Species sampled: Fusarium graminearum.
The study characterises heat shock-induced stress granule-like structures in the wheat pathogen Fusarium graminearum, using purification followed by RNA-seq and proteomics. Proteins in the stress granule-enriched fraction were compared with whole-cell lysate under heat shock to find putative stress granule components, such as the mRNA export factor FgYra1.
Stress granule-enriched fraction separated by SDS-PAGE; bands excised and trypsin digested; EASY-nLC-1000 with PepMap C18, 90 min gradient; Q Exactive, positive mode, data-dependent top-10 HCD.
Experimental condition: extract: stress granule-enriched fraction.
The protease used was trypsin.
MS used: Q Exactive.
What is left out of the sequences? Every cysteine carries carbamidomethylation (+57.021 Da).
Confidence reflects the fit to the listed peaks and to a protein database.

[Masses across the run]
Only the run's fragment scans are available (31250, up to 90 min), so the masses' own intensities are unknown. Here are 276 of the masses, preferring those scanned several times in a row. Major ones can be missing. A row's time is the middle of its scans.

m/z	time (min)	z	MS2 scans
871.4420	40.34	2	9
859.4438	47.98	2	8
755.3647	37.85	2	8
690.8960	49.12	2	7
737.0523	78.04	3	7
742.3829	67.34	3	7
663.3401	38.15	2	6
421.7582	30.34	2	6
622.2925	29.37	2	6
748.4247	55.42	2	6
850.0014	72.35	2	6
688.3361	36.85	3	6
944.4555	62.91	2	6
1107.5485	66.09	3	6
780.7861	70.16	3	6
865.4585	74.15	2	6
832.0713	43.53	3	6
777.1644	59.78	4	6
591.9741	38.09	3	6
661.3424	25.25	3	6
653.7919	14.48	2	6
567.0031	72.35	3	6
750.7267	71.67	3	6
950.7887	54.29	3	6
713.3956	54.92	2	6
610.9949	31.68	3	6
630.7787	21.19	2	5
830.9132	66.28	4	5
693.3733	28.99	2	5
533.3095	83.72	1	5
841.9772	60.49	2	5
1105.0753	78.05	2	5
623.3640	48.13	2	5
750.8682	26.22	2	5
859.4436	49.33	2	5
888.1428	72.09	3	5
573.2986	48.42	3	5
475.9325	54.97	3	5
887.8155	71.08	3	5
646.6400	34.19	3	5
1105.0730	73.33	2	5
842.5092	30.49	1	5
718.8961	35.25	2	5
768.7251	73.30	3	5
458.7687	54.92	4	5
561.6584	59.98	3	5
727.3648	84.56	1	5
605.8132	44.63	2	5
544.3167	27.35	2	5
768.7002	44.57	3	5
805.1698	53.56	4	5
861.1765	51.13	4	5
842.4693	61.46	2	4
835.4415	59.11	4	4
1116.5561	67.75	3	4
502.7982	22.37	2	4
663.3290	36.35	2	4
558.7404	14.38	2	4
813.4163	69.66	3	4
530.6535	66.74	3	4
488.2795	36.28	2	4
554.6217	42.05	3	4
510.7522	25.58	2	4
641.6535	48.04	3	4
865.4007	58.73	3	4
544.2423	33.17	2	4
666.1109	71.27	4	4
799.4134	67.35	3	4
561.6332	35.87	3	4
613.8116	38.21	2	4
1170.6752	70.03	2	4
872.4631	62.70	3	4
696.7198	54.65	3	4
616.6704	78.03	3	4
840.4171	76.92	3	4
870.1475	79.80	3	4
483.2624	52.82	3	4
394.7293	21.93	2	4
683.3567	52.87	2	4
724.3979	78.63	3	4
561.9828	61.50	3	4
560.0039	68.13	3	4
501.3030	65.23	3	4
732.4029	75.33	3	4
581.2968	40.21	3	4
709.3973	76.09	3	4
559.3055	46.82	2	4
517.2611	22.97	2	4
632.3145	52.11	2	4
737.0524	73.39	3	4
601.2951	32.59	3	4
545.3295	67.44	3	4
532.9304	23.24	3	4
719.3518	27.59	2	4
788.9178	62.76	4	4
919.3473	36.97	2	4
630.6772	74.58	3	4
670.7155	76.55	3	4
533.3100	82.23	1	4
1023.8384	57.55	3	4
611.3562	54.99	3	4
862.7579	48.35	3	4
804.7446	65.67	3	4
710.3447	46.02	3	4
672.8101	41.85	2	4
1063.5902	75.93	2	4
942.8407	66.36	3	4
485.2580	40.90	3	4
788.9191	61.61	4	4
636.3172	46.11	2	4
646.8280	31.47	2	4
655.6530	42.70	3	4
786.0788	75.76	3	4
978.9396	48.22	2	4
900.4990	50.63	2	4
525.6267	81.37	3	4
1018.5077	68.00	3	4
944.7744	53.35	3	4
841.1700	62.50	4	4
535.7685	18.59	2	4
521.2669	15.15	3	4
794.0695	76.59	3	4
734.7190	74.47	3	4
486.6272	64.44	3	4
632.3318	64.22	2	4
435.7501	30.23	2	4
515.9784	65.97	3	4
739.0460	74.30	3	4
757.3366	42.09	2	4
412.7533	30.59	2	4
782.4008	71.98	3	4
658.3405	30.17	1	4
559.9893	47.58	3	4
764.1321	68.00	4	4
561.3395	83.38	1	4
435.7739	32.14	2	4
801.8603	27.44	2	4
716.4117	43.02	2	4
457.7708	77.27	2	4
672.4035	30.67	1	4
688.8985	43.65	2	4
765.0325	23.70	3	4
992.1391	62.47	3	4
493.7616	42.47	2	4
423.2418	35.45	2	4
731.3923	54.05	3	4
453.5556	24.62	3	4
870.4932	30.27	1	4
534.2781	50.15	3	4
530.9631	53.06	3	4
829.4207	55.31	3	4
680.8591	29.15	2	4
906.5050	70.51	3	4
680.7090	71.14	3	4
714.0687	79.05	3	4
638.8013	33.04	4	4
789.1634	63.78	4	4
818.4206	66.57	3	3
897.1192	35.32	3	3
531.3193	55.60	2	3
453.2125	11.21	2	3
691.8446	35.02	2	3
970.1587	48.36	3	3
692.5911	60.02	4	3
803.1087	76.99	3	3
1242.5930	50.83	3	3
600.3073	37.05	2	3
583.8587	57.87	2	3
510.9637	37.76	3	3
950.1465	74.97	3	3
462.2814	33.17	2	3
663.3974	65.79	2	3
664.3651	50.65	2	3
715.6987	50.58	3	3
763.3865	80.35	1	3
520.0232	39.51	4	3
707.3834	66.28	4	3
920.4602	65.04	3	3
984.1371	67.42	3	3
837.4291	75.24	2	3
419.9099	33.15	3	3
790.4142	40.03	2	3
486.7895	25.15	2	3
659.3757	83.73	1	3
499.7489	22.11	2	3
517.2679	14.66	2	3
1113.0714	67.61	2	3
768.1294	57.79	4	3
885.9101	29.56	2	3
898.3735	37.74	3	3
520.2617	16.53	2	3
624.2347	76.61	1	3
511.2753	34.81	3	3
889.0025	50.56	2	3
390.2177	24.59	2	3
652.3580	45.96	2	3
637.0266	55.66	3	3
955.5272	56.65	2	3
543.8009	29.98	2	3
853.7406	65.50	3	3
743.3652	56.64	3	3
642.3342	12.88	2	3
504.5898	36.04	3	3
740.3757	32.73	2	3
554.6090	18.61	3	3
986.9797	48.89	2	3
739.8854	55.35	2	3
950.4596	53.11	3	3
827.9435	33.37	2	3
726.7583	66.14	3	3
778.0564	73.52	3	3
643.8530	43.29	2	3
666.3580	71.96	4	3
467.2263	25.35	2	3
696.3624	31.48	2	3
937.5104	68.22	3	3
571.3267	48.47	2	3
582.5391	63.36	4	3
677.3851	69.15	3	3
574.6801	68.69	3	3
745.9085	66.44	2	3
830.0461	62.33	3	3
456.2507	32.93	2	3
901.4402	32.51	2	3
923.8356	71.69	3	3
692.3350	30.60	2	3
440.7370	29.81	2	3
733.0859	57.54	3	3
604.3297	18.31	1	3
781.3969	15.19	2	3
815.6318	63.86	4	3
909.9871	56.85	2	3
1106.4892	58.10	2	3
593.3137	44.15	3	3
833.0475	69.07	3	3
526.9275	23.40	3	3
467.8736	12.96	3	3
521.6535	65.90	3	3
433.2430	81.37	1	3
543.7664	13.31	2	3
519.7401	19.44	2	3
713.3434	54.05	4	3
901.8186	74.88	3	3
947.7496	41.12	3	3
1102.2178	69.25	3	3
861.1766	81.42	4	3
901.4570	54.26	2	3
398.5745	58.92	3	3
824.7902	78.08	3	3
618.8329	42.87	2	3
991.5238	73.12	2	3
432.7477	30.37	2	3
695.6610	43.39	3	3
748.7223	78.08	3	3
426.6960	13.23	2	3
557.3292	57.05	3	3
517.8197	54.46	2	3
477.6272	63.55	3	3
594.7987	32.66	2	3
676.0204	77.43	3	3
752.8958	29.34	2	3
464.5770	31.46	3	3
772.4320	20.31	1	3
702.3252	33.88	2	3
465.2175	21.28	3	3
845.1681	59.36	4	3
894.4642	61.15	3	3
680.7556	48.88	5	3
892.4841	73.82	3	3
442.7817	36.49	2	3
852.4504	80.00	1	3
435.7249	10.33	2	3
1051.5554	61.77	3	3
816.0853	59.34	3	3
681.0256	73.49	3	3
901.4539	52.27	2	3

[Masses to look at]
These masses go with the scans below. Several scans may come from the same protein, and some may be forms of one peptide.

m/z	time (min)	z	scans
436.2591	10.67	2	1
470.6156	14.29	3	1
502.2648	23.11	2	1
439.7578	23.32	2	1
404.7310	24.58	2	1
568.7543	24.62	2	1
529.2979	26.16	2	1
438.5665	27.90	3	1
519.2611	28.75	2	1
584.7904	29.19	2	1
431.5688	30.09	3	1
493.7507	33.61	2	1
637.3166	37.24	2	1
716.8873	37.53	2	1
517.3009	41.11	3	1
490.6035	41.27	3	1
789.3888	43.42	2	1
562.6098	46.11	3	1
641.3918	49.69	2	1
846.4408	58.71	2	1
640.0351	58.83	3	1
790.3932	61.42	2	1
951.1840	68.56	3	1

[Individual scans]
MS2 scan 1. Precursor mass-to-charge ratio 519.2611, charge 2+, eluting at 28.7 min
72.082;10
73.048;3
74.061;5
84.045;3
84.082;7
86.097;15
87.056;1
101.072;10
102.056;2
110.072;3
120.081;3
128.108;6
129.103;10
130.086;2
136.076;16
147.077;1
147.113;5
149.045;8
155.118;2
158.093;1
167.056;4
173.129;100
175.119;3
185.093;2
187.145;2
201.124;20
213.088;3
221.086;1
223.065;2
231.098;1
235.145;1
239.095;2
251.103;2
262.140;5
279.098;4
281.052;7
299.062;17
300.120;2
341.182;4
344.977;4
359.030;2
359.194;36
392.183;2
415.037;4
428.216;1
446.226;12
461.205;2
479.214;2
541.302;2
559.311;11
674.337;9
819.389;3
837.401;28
Candidate: TVYDLSPDK [99%]
Source protein: Uncharacterized protein (FUG_LOCUS407377, A0A4U9EZ64, Gibberella zeae)
Marked peaks: V immonium (72.082), a1 (74.061), K-NH3 immonium (84.082), L/I immonium (86.097), y1-H2O (129.103), y1-NH3 (130.086), Y immonium (136.076), y1 (147.113), a2 (173.129), SP internal (185.093), b2 (201.124), PD internal (213.088), YD-CO internal (251.103), y2 (262.140), YD internal (279.098), SPD internal (300.120), y3-H2O (341.182), y3 (359.194), YDL internal (392.183), y4-H2O (428.216), y4 (446.226), b4-H2O (461.205), b4 (479.214), y5-H2O (541.302), y5 (559.311), y6 (674.337), y7-H2O (819.389), y7 (837.401)

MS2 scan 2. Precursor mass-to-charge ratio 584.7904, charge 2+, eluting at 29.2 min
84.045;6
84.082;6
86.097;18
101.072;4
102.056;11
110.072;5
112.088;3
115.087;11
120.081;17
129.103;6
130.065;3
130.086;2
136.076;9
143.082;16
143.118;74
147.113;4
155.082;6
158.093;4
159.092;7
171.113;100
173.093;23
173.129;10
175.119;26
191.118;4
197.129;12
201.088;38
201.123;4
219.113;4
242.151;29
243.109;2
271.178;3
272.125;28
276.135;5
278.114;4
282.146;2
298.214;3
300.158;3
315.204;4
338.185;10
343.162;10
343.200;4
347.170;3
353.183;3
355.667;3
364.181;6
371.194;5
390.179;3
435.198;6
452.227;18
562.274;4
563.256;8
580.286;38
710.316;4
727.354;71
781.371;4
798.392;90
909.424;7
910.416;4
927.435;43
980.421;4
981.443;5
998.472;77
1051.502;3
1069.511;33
Candidate: VAAEAFQNYR [99%]
Source protein: aldehyde dehydrogenase (NAD(+)) (FUG_LOCUS462785, A0A2H3FID9, Gibberella zeae)
Marked peaks: E-H2O immonium (84.045), Q immonium (101.072), E immonium (102.056), R-NH3 immonium (112.088), AA-CO internal (115.087), F immonium (120.081), Y immonium (136.076), AA internal (143.082), a2 (143.118), y1-NH3 (158.093), b2 (171.113), AE-CO internal (173.093), y1 (175.119), AF-CO internal (191.118), AE internal (201.088), AF internal (219.113), b3 (242.151), QN internal (243.109), AAE internal (272.125), FQ internal (276.135), NY internal (278.114), y2 (338.185), AAEA internal (343.162), a4 (343.200), AFQ internal (347.170), b4-H2O (353.183), y5-NH3^2 (355.667), y5^2 (364.181), b4 (371.194), FQN internal (390.179), y3-NH3 (435.198), y3 (452.227), y4-H2O (562.274), y4-NH3 (563.256), y4 (580.286), y5 (727.354), y6-NH3 (781.371), y6 (798.392), y7-H2O (909.424), y7-NH3 (910.416), y7 (927.435), y8-NH3 (981.443), y8 (998.472), y9-H2O (1051.502), y9 (1069.511)

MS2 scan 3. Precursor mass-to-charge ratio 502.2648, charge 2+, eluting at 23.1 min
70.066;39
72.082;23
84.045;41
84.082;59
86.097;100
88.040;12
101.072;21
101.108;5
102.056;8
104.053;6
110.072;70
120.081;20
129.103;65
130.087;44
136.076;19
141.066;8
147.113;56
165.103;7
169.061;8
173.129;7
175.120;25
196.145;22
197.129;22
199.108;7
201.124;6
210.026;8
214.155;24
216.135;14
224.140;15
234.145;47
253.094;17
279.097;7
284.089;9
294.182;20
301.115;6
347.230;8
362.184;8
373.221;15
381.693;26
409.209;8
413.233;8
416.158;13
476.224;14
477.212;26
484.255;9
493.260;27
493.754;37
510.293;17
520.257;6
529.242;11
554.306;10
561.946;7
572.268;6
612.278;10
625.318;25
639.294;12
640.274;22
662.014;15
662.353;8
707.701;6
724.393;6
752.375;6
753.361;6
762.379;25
Candidate: QLHDYLSK [99%]
Source protein: Uncharacterized protein (FUG_LOCUS407377, A0A4U9EZ64, Gibberella zeae)
Marked peaks: Q-NH3 immonium (84.045), K-NH3 immonium (84.082), L/I immonium (86.097), D immonium (88.040), a1 (101.072), K immonium (101.108), H immonium (110.072), y1-H2O (129.103), y1-NH3 (130.087), Y immonium (136.076), y1 (147.113), LS-CO internal (173.129), LS internal (201.124), a2 (214.155), y2-H2O (216.135), b2-H2O (224.140), y2 (234.145), HD internal (253.094), DY internal (279.097), y3 (347.230), b3-NH3 (362.184), y6^2 (381.693), HDY internal (416.158), b4-H2O (476.224), b4-NH3 (477.212), precursor-H2O^2 (493.260), precursor-NH3^2 (493.754), y4 (510.293), LHDY internal (529.242), y5 (625.318), b5-H2O (639.294), b5-NH3 (640.274), b6-H2O (752.375), b6-NH3 (753.361), y6 (762.379)

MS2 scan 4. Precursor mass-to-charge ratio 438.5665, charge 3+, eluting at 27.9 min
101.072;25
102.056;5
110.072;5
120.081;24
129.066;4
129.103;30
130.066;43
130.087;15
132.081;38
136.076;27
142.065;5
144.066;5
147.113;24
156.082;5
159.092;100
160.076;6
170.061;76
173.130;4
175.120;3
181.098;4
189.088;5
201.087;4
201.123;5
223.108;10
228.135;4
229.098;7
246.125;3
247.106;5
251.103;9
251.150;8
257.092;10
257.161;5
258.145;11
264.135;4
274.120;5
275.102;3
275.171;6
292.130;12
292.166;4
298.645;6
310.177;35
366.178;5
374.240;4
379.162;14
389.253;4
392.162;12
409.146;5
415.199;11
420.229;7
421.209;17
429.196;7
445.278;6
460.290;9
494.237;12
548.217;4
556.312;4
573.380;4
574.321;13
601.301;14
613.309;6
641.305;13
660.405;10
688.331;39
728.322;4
Candidate: IHDQFVEAVQK [99%]
Source protein: aldehyde dehydrogenase (NAD(+)) (FUG_LOCUS462785, A0A2H3FID9, Gibberella zeae)
Marked peaks: Q immonium (101.072), E immonium (102.056), H immonium (110.072), F immonium (120.081), y1-H2O (129.103), y1-NH3 (130.087), y1 (147.113), b2 (251.150), y2-H2O (257.161), y2-NH3 (258.145), y2 (275.171), b3 (366.178), y3 (374.240), y4 (445.278), b4 (494.237), y5-H2O (556.312), y5 (574.321), a5 (613.309), b5 (641.305)

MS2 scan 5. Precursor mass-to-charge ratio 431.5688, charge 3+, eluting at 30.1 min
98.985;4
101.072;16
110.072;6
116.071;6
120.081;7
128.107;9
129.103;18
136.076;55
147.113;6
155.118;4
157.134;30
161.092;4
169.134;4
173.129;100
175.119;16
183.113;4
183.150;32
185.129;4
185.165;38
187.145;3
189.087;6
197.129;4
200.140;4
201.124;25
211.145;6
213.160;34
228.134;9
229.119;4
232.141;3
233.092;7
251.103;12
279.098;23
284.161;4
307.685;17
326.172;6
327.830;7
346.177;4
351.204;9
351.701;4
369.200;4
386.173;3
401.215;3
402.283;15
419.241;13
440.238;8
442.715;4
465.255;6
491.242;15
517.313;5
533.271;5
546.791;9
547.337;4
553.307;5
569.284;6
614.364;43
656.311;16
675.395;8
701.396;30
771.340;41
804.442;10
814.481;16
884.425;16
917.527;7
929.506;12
Against scan 1, the neutral mass is about 255.18 Da heavier. Shared peaks include scan 1's b2. Shifted by that mass: that scan's y1 to 402.283 (y3 here), y2 to 517.313 (y4 here), y3 to 614.364 (y5 here), y4 to 701.396 (y6 here), y5 to 814.481 (y7 here).
Candidate: TVYDLSPDKVR [90%]
Source protein: Uncharacterized protein (FUG_LOCUS407377, A0A4U9EZ64, Gibberella zeae)
Marked peaks: Y immonium (136.076), a2 (173.129), y1 (175.119), b2-H2O (183.113), b2 (201.124), DL internal (229.119), YD-CO internal (251.103), YD internal (279.098), y5^2 (307.685), b3-H2O (346.177), y6^2 (351.204), y3 (402.283), y8^2 (465.255), y4 (517.313), y9^2 (546.791), y5 (614.364), y6 (701.396), y7 (814.481), y8 (929.506)
Probable co-eluting peptide: AISTLEQKPFR [z=3] - b2 (185.129), y3 (419.241), y4 (547.337), y5 (675.395), y6 (804.442), y7 (917.527)

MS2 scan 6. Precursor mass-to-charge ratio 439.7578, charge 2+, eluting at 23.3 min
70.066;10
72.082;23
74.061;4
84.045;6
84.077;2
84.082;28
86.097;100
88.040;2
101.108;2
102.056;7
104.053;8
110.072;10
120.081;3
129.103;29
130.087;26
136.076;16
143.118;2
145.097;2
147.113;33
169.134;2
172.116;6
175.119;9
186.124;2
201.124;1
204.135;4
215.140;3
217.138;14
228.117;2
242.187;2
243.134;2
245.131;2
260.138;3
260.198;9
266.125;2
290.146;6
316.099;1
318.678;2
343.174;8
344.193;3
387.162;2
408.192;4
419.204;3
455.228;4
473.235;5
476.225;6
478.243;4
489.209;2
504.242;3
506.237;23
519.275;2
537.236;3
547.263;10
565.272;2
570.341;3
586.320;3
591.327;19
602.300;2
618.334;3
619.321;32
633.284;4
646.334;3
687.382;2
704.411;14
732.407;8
Candidate: RGEYLLK [95%]
Source protein: aldehyde dehydrogenase (NAD(+)) (FUG_LOCUS462785, A0A2H3FID9, Gibberella zeae)
Marked peaks: E-H2O immonium (84.045), K-NH3 immonium (84.082), L/I immonium (86.097), K immonium (101.108), E immonium (102.056), y1-H2O (129.103), y1-NH3 (130.087), Y immonium (136.076), y1 (147.113), y2-H2O (242.187), y2 (260.198), b3 (343.174), a4 (478.243), b4-NH3 (489.209), b4 (506.237), a5 (591.327), b5-NH3 (602.300), b5 (619.321), a6 (704.411), b6 (732.407)

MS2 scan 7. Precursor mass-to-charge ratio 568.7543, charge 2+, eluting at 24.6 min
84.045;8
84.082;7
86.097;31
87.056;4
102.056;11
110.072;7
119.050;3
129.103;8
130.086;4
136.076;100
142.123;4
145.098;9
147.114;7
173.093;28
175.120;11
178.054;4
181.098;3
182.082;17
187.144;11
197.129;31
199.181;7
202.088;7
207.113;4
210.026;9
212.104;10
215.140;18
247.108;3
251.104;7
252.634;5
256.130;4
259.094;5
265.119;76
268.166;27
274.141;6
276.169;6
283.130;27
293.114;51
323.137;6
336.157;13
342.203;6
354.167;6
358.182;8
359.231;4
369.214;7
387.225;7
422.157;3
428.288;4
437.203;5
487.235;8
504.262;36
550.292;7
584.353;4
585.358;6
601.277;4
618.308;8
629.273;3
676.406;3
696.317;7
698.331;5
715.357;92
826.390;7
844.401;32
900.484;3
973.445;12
Candidate: YEEPNPMTR [99%]
Source protein: Uncharacterized protein (FUG_LOCUS407377, A0A4U9EZ64, Gibberella zeae)
Marked peaks: E-H2O immonium (84.045), N immonium (87.056), E immonium (102.056), Y immonium (136.076), y1 (175.120), PN internal (212.104), y4^2 (252.634), EE internal (259.094), a2 (265.119), y2 (276.169), b2 (293.114), y6^2 (358.182), b3 (422.157), y4-NH3 (487.235), y4 (504.262), y5-NH3 (601.277), y5 (618.308), y6-NH3 (698.331), y6 (715.357), y7-H2O (826.390), y7 (844.401), y8 (973.445)

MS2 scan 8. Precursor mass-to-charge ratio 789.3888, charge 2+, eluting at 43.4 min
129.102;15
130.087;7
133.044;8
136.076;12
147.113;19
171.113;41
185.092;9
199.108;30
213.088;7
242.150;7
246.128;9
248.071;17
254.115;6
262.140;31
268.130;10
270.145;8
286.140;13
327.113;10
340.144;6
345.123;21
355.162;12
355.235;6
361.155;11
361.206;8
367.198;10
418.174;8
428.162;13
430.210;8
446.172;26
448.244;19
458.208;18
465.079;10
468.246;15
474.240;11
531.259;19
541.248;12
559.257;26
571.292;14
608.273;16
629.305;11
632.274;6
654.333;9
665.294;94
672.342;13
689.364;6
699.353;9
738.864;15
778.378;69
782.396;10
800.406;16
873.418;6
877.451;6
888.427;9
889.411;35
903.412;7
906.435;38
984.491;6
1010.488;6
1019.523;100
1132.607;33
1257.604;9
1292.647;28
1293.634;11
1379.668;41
Candidate: TPSCILQIGCSVDK [99%]
Source protein: Uncharacterized protein (FUG_LOCUS407377, A0A4U9EZ64, Gibberella zeae)
Marked peaks: y1-H2O (129.102), y1-NH3 (130.087), C(cam) immonium (133.044), y1 (147.113), a2 (171.113), PS internal (185.092), b2 (199.108), LQ internal (242.150), SC internal (248.071), y2 (262.140), b3-H2O (268.130), b3 (286.140), PSC-H2O internal (327.113), PSC internal (345.123), ILQ internal (355.235), SCI internal (361.155), y3 (361.206), a4 (418.174), b4-H2O (428.162), b4 (446.172), y4 (448.244), PSCI internal (458.208), SCIL internal (474.240), a5 (531.259), b5-H2O (541.248), b5 (559.257), PSCIL internal (571.292), y5 (608.273), b6-H2O (654.333), y6 (665.294), b6 (672.342), PSCILQ internal (699.353), y13^2 (738.864), y7 (778.378), b7-H2O (782.396), b7 (800.406), y8-H2O (888.427), y8-NH3 (889.411), y8 (906.435), y9 (1019.523), y10 (1132.607), y11 (1292.647), y12 (1379.668)

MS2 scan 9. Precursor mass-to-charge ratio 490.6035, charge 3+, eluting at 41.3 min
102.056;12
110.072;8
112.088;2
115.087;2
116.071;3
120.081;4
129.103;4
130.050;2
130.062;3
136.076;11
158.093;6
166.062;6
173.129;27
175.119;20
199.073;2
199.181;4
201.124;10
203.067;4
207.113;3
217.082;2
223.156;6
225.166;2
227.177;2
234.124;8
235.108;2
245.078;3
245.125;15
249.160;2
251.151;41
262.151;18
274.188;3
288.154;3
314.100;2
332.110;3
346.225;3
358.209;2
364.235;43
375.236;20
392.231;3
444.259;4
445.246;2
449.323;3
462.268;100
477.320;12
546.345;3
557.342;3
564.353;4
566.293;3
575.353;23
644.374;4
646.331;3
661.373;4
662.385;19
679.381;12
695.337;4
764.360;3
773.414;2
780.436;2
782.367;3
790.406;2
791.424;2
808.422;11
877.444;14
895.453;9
Candidate: LHLISDESLSISR [99%]
Source protein: Uncharacterized protein (FUG_LOCUS407377, A0A4U9EZ64, Gibberella zeae)
Marked peaks: E immonium (102.056), H immonium (110.072), R-NH3 immonium (112.088), y1-NH3 (158.093), IS-CO internal (173.129), y1 (175.119), ES-H2O internal (199.073), LI-CO internal (199.181), IS internal (201.124), SD internal (203.067), ES internal (217.082), a2 (223.156), LI internal (227.177), DE internal (245.078), y2-NH3 (245.125), b2 (251.151), y2 (262.151), SLS internal (288.154), SDE-H2O internal (314.100), SDE internal (332.110), b3-H2O (346.225), y3-NH3 (358.209), b3 (364.235), y3 (375.236), y4-H2O (444.259), y4-NH3 (445.246), a4 (449.323), y4 (462.268), b4 (477.320), b5-H2O (546.345), y5-H2O (557.342), b5 (564.353), y5 (575.353), y6-H2O (644.374), b6-H2O (661.373), y6 (662.385), b6 (679.381), y7-H2O (773.414), b7-H2O (790.406), y7 (791.424), b7 (808.422), b8-H2O (877.444), b8 (895.453)

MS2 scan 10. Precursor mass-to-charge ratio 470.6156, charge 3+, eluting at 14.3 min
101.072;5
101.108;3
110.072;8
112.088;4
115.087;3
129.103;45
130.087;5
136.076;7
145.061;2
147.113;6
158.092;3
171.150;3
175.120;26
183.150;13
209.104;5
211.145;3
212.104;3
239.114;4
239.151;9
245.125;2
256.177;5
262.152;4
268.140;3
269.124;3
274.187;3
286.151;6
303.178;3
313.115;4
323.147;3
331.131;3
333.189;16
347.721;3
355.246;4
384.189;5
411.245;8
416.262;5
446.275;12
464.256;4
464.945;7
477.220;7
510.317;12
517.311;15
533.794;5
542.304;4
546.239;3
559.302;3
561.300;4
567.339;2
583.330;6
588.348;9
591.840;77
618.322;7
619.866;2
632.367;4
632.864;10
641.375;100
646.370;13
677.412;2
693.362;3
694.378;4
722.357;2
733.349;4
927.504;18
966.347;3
Candidate: KVVRPNQATIQR [99%]
Source protein: Uncharacterized protein (FUG_LOCUS407377, A0A4U9EZ64, Gibberella zeae)
Marked peaks: Q immonium (101.072), a1 (101.108), R-NH3 immonium (112.088), y1-NH3 (158.092), y1 (175.120), b2-NH3 (211.145), PN internal (212.104), VR internal (256.177), y2-NH3 (286.151), y2 (303.178), b6^2 (347.721), VVR internal (355.246), y3 (416.262), y8^2 (464.256), precursor-NH3^3 (464.945), y4 (517.311), y9-NH3^2 (533.794), y9^2 (542.304), y10-NH3^2 (583.330), y5 (588.348), y10^2 (591.840), y11-H2O^2 (632.367), y11-NH3^2 (632.864), y11^2 (641.375), b6-NH3 (677.412), y8 (927.504)

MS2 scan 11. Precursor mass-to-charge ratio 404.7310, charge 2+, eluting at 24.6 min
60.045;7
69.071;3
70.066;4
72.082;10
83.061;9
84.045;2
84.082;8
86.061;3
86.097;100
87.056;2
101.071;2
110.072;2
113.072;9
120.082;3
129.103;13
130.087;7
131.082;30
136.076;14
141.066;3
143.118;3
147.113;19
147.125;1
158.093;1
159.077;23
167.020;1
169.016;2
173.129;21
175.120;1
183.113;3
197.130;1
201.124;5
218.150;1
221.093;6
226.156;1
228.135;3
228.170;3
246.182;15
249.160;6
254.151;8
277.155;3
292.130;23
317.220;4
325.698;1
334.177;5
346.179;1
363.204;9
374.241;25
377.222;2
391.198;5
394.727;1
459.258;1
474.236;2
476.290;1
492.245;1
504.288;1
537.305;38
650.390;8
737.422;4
Candidate: ASIYGAVK [99%]
Source protein: Uncharacterized protein (FUG_LOCUS407377, A0A4U9EZ64, Gibberella zeae)
Marked peaks: S immonium (60.045), V immonium (72.082), K-NH3 immonium (84.082), L/I immonium (86.097), y1-H2O (129.103), y1-NH3 (130.087), a2 (131.082), Y immonium (136.076), b2-H2O (141.066), y1 (147.113), b2 (159.077), SI-CO internal (173.129), SI-H2O internal (183.113), SI internal (201.124), YG internal (221.093), GAV internal (228.135), y2-H2O (228.170), y2 (246.182), IY-CO internal (249.160), b3-H2O (254.151), IY internal (277.155), YGA internal (292.130), y3 (317.220), y6^2 (325.698), IYG internal (334.177), y4 (374.241), YGAV internal (391.198), b5-H2O (474.236), b5 (492.245), y5 (537.305), y6 (650.390), y7 (737.422)

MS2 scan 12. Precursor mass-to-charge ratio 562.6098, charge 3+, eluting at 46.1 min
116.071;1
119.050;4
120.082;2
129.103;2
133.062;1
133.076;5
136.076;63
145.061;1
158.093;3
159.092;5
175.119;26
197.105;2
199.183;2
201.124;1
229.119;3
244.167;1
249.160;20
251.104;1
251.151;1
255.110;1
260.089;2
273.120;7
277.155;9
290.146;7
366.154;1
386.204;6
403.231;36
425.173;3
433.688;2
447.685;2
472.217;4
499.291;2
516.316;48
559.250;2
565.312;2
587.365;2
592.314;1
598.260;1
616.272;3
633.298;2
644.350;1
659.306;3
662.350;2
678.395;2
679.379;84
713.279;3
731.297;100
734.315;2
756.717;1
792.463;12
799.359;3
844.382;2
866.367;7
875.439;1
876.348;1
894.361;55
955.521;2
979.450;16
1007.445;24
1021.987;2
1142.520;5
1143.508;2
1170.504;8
Candidate: GREESGDYLYILDR [99%]
Source protein: Uncharacterized protein (FUG_LOCUS407377, A0A4U9EZ64, Gibberella zeae)
Marked peaks: Y immonium (136.076), SG internal (145.061), y1-NH3 (158.093), y1 (175.119), b2-NH3 (197.105), LD-CO internal (201.124), LD internal (229.119), YL-CO internal (249.160), SGD internal (260.089), y2-NH3 (273.120), YL internal (277.155), y2 (290.146), b7^2 (366.154), y3-NH3 (386.204), y3 (403.231), b8^2 (447.685), b4 (472.217), y4-NH3 (499.291), y4 (516.316), b5 (559.250), b6-H2O (598.260), b6 (616.272), b11-H2O^2 (633.298), y5-NH3 (662.350), y5 (679.379), b7 (731.297), y6 (792.463), a8 (866.367), b8-H2O (876.348), b8 (894.361), y7 (955.521), a9 (979.450), b9 (1007.445), a10 (1142.520), b10 (1170.504)

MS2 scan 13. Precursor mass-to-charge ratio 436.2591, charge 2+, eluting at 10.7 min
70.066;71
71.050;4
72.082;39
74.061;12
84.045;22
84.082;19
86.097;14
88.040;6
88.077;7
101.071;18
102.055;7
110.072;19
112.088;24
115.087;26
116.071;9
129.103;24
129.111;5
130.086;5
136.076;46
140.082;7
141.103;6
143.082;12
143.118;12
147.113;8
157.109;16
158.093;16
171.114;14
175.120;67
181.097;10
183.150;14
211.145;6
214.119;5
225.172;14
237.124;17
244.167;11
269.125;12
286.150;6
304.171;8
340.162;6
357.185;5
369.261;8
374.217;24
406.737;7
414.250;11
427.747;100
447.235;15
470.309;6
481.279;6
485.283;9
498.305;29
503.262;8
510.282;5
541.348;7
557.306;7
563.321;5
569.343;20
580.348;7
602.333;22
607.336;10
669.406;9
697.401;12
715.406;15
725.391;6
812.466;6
Candidate: RIVEAQR [99%]
Source protein: Uncharacterized protein (FUG_LOCUS407377, A0A4U9EZ64, Gibberella zeae)
Marked peaks: V immonium (72.082), E-H2O immonium (84.045), L/I immonium (86.097), Q immonium (101.071), E immonium (102.055), R-NH3 immonium (112.088), a1 (129.111), y1-H2O (157.109), y1-NH3 (158.093), y1 (175.120), y2-NH3 (286.150), y3-NH3 (357.185), b3 (369.261), y3 (374.217), precursor-NH3^2 (427.747), a4 (470.309), b4-NH3 (481.279), b4 (498.305), y4 (503.262), a5 (541.348), b5 (569.343), y5 (602.333), a6 (669.406), b6 (697.401), y6 (715.406)

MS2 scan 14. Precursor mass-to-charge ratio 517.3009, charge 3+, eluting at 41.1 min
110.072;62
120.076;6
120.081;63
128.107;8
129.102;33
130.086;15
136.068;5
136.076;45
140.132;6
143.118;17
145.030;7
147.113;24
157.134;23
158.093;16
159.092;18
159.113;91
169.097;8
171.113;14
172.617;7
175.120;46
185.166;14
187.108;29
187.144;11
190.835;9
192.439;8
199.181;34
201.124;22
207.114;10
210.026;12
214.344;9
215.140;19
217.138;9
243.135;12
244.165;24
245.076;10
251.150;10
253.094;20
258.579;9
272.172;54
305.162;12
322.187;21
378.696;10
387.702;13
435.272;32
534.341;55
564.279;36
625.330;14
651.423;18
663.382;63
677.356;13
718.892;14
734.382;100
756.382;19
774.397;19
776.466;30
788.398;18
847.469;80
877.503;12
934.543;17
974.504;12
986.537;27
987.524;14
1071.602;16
Candidate: unidentified

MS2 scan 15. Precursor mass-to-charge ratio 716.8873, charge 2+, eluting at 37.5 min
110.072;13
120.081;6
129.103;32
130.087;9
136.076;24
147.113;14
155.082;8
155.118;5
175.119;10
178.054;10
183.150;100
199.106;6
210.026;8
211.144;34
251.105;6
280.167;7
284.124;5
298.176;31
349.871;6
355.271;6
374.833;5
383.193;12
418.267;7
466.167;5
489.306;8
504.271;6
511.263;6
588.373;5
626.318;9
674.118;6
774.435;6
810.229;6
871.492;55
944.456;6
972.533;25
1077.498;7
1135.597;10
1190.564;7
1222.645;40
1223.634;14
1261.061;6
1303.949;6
Candidate: PISYTPGEVATAVK [99%]
Source protein: aldehyde dehydrogenase (NAD(+)) (FUG_LOCUS462785, A0A2H3FID9, Gibberella zeae)
Marked peaks: y1-H2O (129.103), y1-NH3 (130.087), Y immonium (136.076), y1 (147.113), PG internal (155.082), a2 (183.150), TP internal (199.106), b2 (211.144), SY internal (251.105), b3-H2O (280.167), PGE internal (284.124), b3 (298.176), PGEV internal (383.193), y4 (418.267), y5 (489.306), y6 (588.373), y8 (774.435), y9 (871.492), y10 (972.533), y11 (1135.597), y12 (1222.645)

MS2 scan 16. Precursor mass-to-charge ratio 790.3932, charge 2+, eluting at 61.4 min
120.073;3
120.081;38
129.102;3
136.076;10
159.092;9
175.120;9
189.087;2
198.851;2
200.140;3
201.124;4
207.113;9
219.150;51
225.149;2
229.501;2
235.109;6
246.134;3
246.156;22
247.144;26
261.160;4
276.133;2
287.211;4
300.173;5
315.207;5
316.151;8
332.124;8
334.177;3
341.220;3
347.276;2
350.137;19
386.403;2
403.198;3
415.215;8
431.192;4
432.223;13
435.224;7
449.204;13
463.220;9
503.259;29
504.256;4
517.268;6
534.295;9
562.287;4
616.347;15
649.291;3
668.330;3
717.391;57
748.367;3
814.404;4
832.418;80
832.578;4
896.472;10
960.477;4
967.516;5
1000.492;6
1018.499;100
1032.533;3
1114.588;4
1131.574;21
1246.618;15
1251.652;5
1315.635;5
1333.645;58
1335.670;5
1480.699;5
Candidate: VFSDLWDTIAGEAR [99%]
Source protein: Uncharacterized protein (FUG_LOCUS407377, A0A4U9EZ64, Gibberella zeae)
Marked peaks: F immonium (120.081), W immonium (159.092), y1 (175.120), FS-CO internal (207.113), a2 (219.150), FS internal (235.109), y2 (246.156), b2 (247.144), LW internal (300.173), SDL internal (316.151), FSD-H2O internal (332.124), b3 (334.177), FSD internal (350.137), b4-H2O (431.192), y4 (432.223), b4 (449.204), FSDL internal (463.220), y5 (503.259), a5 (534.295), b5 (562.287), y6 (616.347), y7 (717.391), b6 (748.367), y8-H2O (814.404), y8 (832.418), y9-H2O (1000.492), y9 (1018.499), y10 (1131.574), y11 (1246.618), y12-H2O (1315.635), y12 (1333.645), y13 (1480.699)

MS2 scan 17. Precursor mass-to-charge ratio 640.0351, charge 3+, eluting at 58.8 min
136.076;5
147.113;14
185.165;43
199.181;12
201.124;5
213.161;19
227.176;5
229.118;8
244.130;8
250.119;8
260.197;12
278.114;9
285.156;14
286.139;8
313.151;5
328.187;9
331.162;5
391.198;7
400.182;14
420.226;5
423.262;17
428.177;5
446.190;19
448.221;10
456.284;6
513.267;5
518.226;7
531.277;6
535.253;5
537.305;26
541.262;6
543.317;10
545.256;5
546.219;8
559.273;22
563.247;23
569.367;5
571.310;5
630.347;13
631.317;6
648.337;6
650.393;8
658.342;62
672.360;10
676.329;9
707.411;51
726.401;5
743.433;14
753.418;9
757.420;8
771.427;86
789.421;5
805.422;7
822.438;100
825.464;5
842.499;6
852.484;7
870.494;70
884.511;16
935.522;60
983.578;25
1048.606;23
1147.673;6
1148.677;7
Candidate: VLSDKDIVILDGLNYIK [99%]
Source protein: Uncharacterized protein (FUG_LOCUS407377, A0A4U9EZ64, Gibberella zeae)
Marked peaks: Y immonium (136.076), y1 (147.113), a2 (185.165), IL-CO internal (199.181), LS internal (201.124), b2 (213.161), IL internal (227.176), DI internal (229.118), DK internal (244.130), NY-CO internal (250.119), y2 (260.197), NY internal (278.114), GLN internal (285.156), LDG internal (286.139), SDK-H2O internal (313.151), DIV internal (328.187), SDK internal (331.162), LNY internal (391.198), DGLN internal (400.182), y3 (423.262), SDKD internal (446.190), GLNY internal (448.221), KDIV internal (456.284), y4 (537.305), b5 (543.317), a6 (630.347), y5 (650.393), b6 (658.342), y6 (707.411), y13-H2O^2 (743.433), b7-H2O (753.418), b7 (771.427), y7 (822.438), a8 (842.499), b8-H2O (852.484), b8 (870.494), y8 (935.522), b9 (983.578), y9 (1048.606), y10 (1147.673), y10 iso1 (1148.677)

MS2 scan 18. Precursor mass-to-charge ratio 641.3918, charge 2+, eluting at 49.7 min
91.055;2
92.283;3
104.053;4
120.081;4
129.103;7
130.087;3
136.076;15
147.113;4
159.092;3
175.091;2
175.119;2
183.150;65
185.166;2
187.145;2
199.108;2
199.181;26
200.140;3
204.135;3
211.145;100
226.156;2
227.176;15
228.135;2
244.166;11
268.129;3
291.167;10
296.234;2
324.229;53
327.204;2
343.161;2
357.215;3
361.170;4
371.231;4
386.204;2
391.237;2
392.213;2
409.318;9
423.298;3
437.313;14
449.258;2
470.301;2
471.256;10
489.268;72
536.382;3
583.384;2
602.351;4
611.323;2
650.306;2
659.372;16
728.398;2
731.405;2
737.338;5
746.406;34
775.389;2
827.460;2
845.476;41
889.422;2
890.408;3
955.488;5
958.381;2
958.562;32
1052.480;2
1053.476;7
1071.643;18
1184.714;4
Candidate: PLIIVSGLPTSGK [99%]
Source protein: Uncharacterized protein (FUG_LOCUS407377, A0A4U9EZ64, Gibberella zeae)
Marked peaks: y1-H2O (129.103), y1-NH3 (130.087), y1 (147.113), a2 (183.150), PT internal (199.108), LI-CO internal (199.181), y2 (204.135), b2 (211.145), LI internal (227.176), y3 (291.167), a3 (296.234), b3 (324.229), PTSG internal (343.161), IVSG internal (357.215), y4 (392.213), a4 (409.318), b4 (437.313), y5-H2O (471.256), y5 (489.268), b5 (536.382), y6 (602.351), y7 (659.372), y8-H2O (728.398), y8 (746.406), y9-H2O (827.460), y9 (845.476), y10 (958.562), y11 (1071.643)

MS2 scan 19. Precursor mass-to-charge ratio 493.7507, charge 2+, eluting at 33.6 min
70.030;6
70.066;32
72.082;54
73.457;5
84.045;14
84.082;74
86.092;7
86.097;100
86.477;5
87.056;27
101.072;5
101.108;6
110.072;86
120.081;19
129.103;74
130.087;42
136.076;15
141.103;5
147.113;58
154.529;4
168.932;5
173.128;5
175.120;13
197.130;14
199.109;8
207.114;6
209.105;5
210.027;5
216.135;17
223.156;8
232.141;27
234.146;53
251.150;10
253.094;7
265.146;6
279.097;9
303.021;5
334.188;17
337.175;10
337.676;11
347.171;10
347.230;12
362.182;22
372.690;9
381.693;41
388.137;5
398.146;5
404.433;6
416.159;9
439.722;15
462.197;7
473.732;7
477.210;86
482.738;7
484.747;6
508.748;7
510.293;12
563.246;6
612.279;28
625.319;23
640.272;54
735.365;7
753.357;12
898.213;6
Compared with scan 3, this peptide measures about 17.03 Da lighter. The peaks in common include scan 3's y1, y2, y3, y4, y5 and y6^2.
Candidate: (pyro)-QLHDYLSK [99%]
Source protein: Uncharacterized protein (FUG_LOCUS407377, A0A4U9EZ64, Gibberella zeae)
Marked peaks: a1 (84.045), K-NH3 immonium (84.082), L/I immonium (86.097), Q immonium (101.072), K immonium (101.108), H immonium (110.072), y1-H2O (129.103), y1-NH3 (130.087), Y immonium (136.076), y1 (147.113), a2 (197.130), b2-H2O (207.114), y2-H2O (216.135), LH-CO internal (223.156), y2 (234.146), LH internal (251.150), HD internal (253.094), DY internal (279.097), a3 (334.188), y3 (347.230), b3 (362.182), y6-H2O^2 (372.690), y6^2 (381.693), HDY internal (416.159), b4 (477.210), precursor-H2O^2 (484.747), y4 (510.293), a5 (612.279), y5 (625.319), b5 (640.272), b6 (753.357)

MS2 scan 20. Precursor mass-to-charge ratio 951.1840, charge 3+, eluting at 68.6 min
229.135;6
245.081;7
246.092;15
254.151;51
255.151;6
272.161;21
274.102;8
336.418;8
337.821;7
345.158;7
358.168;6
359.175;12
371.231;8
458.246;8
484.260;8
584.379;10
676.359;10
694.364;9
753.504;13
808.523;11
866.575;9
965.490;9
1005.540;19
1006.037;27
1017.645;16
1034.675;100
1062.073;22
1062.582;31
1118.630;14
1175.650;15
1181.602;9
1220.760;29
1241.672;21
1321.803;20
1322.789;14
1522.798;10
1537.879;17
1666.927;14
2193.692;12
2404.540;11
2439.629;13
Candidate: none found

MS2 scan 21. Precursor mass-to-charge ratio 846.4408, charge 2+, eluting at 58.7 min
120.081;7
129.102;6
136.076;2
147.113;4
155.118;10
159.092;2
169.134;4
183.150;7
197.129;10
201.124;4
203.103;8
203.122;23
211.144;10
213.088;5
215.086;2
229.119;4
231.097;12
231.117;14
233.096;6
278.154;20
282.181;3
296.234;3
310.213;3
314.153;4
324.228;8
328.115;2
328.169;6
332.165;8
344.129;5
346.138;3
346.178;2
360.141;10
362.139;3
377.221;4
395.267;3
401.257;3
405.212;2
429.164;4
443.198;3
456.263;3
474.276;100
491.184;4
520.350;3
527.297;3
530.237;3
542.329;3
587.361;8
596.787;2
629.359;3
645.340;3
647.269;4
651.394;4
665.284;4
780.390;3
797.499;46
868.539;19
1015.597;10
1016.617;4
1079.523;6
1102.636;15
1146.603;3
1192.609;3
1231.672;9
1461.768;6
Candidate: VMTEESFAPIIPVMK [99%]
Source protein: aldehyde dehydrogenase (NAD(+)) (FUG_LOCUS462785, A0A2H3FID9, Gibberella zeae)
Marked peaks: F immonium (120.081), y1-H2O (129.102), y1 (147.113), PV-CO internal (169.134), PI-CO internal (183.150), PV internal (197.129), TE-CO internal (203.103), a2 (203.122), PI internal (211.144), TE-H2O internal (213.088), MT-H2O internal (215.086), TE internal (231.097), b2 (231.117), MT internal (233.096), y2 (278.154), API internal (282.181), IPV internal (310.213), b3-H2O (314.153), PII internal (324.228), PVM internal (328.169), b3 (332.165), MTE-H2O internal (344.129), TEE internal (360.141), MTE internal (362.139), y3 (377.221), APII internal (395.267), b4-H2O (443.198), y4-H2O (456.263), y4 (474.276), MTEE internal (491.184), PIIPV internal (520.350), y5 (587.361), PIIPVM internal (651.394), y7 (797.499), y8 (868.539), y9 (1015.597), y10 (1102.636), y11 (1231.672), y13 (1461.768)

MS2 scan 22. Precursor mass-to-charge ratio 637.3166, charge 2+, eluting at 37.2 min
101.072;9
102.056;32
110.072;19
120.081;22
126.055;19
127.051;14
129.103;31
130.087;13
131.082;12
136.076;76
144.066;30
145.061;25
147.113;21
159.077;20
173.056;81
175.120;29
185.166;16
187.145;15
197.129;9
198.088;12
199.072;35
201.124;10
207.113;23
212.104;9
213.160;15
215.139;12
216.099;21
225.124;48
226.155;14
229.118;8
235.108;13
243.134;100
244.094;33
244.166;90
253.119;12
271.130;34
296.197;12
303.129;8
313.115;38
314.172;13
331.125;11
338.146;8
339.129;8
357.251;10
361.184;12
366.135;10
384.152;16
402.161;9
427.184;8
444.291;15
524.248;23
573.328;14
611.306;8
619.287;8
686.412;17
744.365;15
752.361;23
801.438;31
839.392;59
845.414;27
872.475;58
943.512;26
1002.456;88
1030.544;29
Candidate: N(deam)GASAADLESLPK [99%]
Source protein: aldehyde dehydrogenase (NAD(+)) (FUG_LOCUS462785, A0A2H3FID9, Gibberella zeae)
Marked peaks: E immonium (102.056), y1-H2O (129.103), y1-NH3 (130.087), a2 (145.061), y1 (147.113), b2 (173.056), a3 (216.099), y2-H2O (226.155), b3 (244.094), y2 (244.166), a4 (303.129), b4-H2O (313.115), b4 (331.125), y3 (357.251), b5-H2O (384.152), b5 (402.161), y5 (573.328), y6 (686.412), y7 (801.438), y8 (872.475), y9 (943.512), y10 (1030.544)

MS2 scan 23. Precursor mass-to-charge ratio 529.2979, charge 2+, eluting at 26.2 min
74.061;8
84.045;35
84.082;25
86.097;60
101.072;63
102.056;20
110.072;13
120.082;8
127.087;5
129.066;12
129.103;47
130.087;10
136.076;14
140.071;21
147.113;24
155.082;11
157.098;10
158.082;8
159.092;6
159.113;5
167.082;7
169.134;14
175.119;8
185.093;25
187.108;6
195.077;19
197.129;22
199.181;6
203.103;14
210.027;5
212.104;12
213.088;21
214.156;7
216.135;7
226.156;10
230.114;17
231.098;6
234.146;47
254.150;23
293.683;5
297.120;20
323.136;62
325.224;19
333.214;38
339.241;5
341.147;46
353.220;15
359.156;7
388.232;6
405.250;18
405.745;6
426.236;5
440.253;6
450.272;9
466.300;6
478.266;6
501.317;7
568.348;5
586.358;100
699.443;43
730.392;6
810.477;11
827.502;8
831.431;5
Candidate: ETQIGPVVSK [99%]
Source protein: aldehyde dehydrogenase (NAD(+)) (FUG_LOCUS462785, A0A2H3FID9, Gibberella zeae)
Marked peaks: T immonium (74.061), E-H2O immonium (84.045), K-NH3 immonium (84.082), L/I immonium (86.097), Q immonium (101.072), a1 (102.056), GP-CO internal (127.087), y1-H2O (129.103), y1-NH3 (130.087), y1 (147.113), GP internal (155.082), VS-CO internal (159.113), PV-CO internal (169.134), VS internal (187.108), PV internal (197.129), a2 (203.103), TQ-H2O internal (212.104), b2-H2O (213.088), y2-H2O (216.135), TQ internal (230.114), b2 (231.098), y2 (234.146), GPV internal (254.150), y6^2 (293.683), y3 (333.214), b3-H2O (341.147), GPVV internal (353.220), b3 (359.156), y8-H2O^2 (405.250), y8-NH3^2 (405.745), y6-H2O (568.348), y6 (586.358), y7 (699.443), y8-NH3 (810.477), y8 (827.502)

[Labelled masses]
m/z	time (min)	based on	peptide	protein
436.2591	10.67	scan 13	RIVEAQR	Uncharacterized protein (A0A4U9EZ64)
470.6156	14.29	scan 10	KVVRPNQATIQR	Uncharacterized protein (A0A4U9EZ64)
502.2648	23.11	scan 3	QLHDYLSK	Uncharacterized protein (A0A4U9EZ64)
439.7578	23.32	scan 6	RGEYLLK	aldehyde dehydrogenase (NAD(+)) (A0A2H3FID9)
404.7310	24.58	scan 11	ASIYGAVK	Uncharacterized protein (A0A4U9EZ64)
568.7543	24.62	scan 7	YEEPNPMTR	Uncharacterized protein (A0A4U9EZ64)
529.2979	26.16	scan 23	ETQIGPVVSK	aldehyde dehydrogenase (NAD(+)) (A0A2H3FID9)
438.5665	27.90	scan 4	IHDQFVEAVQK	aldehyde dehydrogenase (NAD(+)) (A0A2H3FID9)
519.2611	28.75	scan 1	TVYDLSPDK	Uncharacterized protein (A0A4U9EZ64)
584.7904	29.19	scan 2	VAAEAFQNYR	aldehyde dehydrogenase (NAD(+)) (A0A2H3FID9)
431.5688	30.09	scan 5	TVYDLSPDKVR	Uncharacterized protein (A0A4U9EZ64)
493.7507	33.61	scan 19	(pyro)-QLHDYLSK	Uncharacterized protein (A0A4U9EZ64)
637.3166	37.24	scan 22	N(deam)GASAADLESLPK	aldehyde dehydrogenase (NAD(+)) (A0A2H3FID9)
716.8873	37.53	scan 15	PISYTPGEVATAVK	aldehyde dehydrogenase (NAD(+)) (A0A2H3FID9)
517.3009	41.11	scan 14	unlabelled	-
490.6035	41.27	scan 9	LHLISDESLSISR	Uncharacterized protein (A0A4U9EZ64)
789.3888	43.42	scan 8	TPSCILQIGCSVDK	Uncharacterized protein (A0A4U9EZ64)
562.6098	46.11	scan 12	GREESGDYLYILDR	Uncharacterized protein (A0A4U9EZ64)
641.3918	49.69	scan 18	PLIIVSGLPTSGK	Uncharacterized protein (A0A4U9EZ64)
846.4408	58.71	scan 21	VMTEESFAPIIPVMK	aldehyde dehydrogenase (NAD(+)) (A0A2H3FID9)
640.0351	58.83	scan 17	VLSDKDIVILDGLNYIK	Uncharacterized protein (A0A4U9EZ64)
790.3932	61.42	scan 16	VFSDLWDTIAGEAR	Uncharacterized protein (A0A4U9EZ64)
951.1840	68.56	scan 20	unlabelled	-

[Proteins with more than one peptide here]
- Scans 1, 3, 5, 7, 8, 9, 10, 11, 12, 13, 16, 17, 18 and 19: 13 peptides of Uncharacterized protein (FUG_LOCUS407377, A0A4U9EZ64, Gibberella zeae). These scans cover residues 2-14, 20-27, 36-59, 74-81, 83-99, 114-127, 182-190, 210-249 and 257-263 of its 339 residues.
- Scans 2, 4, 6, 15, 21, 22 and 23: 7 peptides of aldehyde dehydrogenase (NAD(+)) (FUG_LOCUS462785, A0A2H3FID9, Gibberella zeae). These scans cover residues 21-43, 79-99, 279-289, 303-312 and 364-378 of its 467 residues.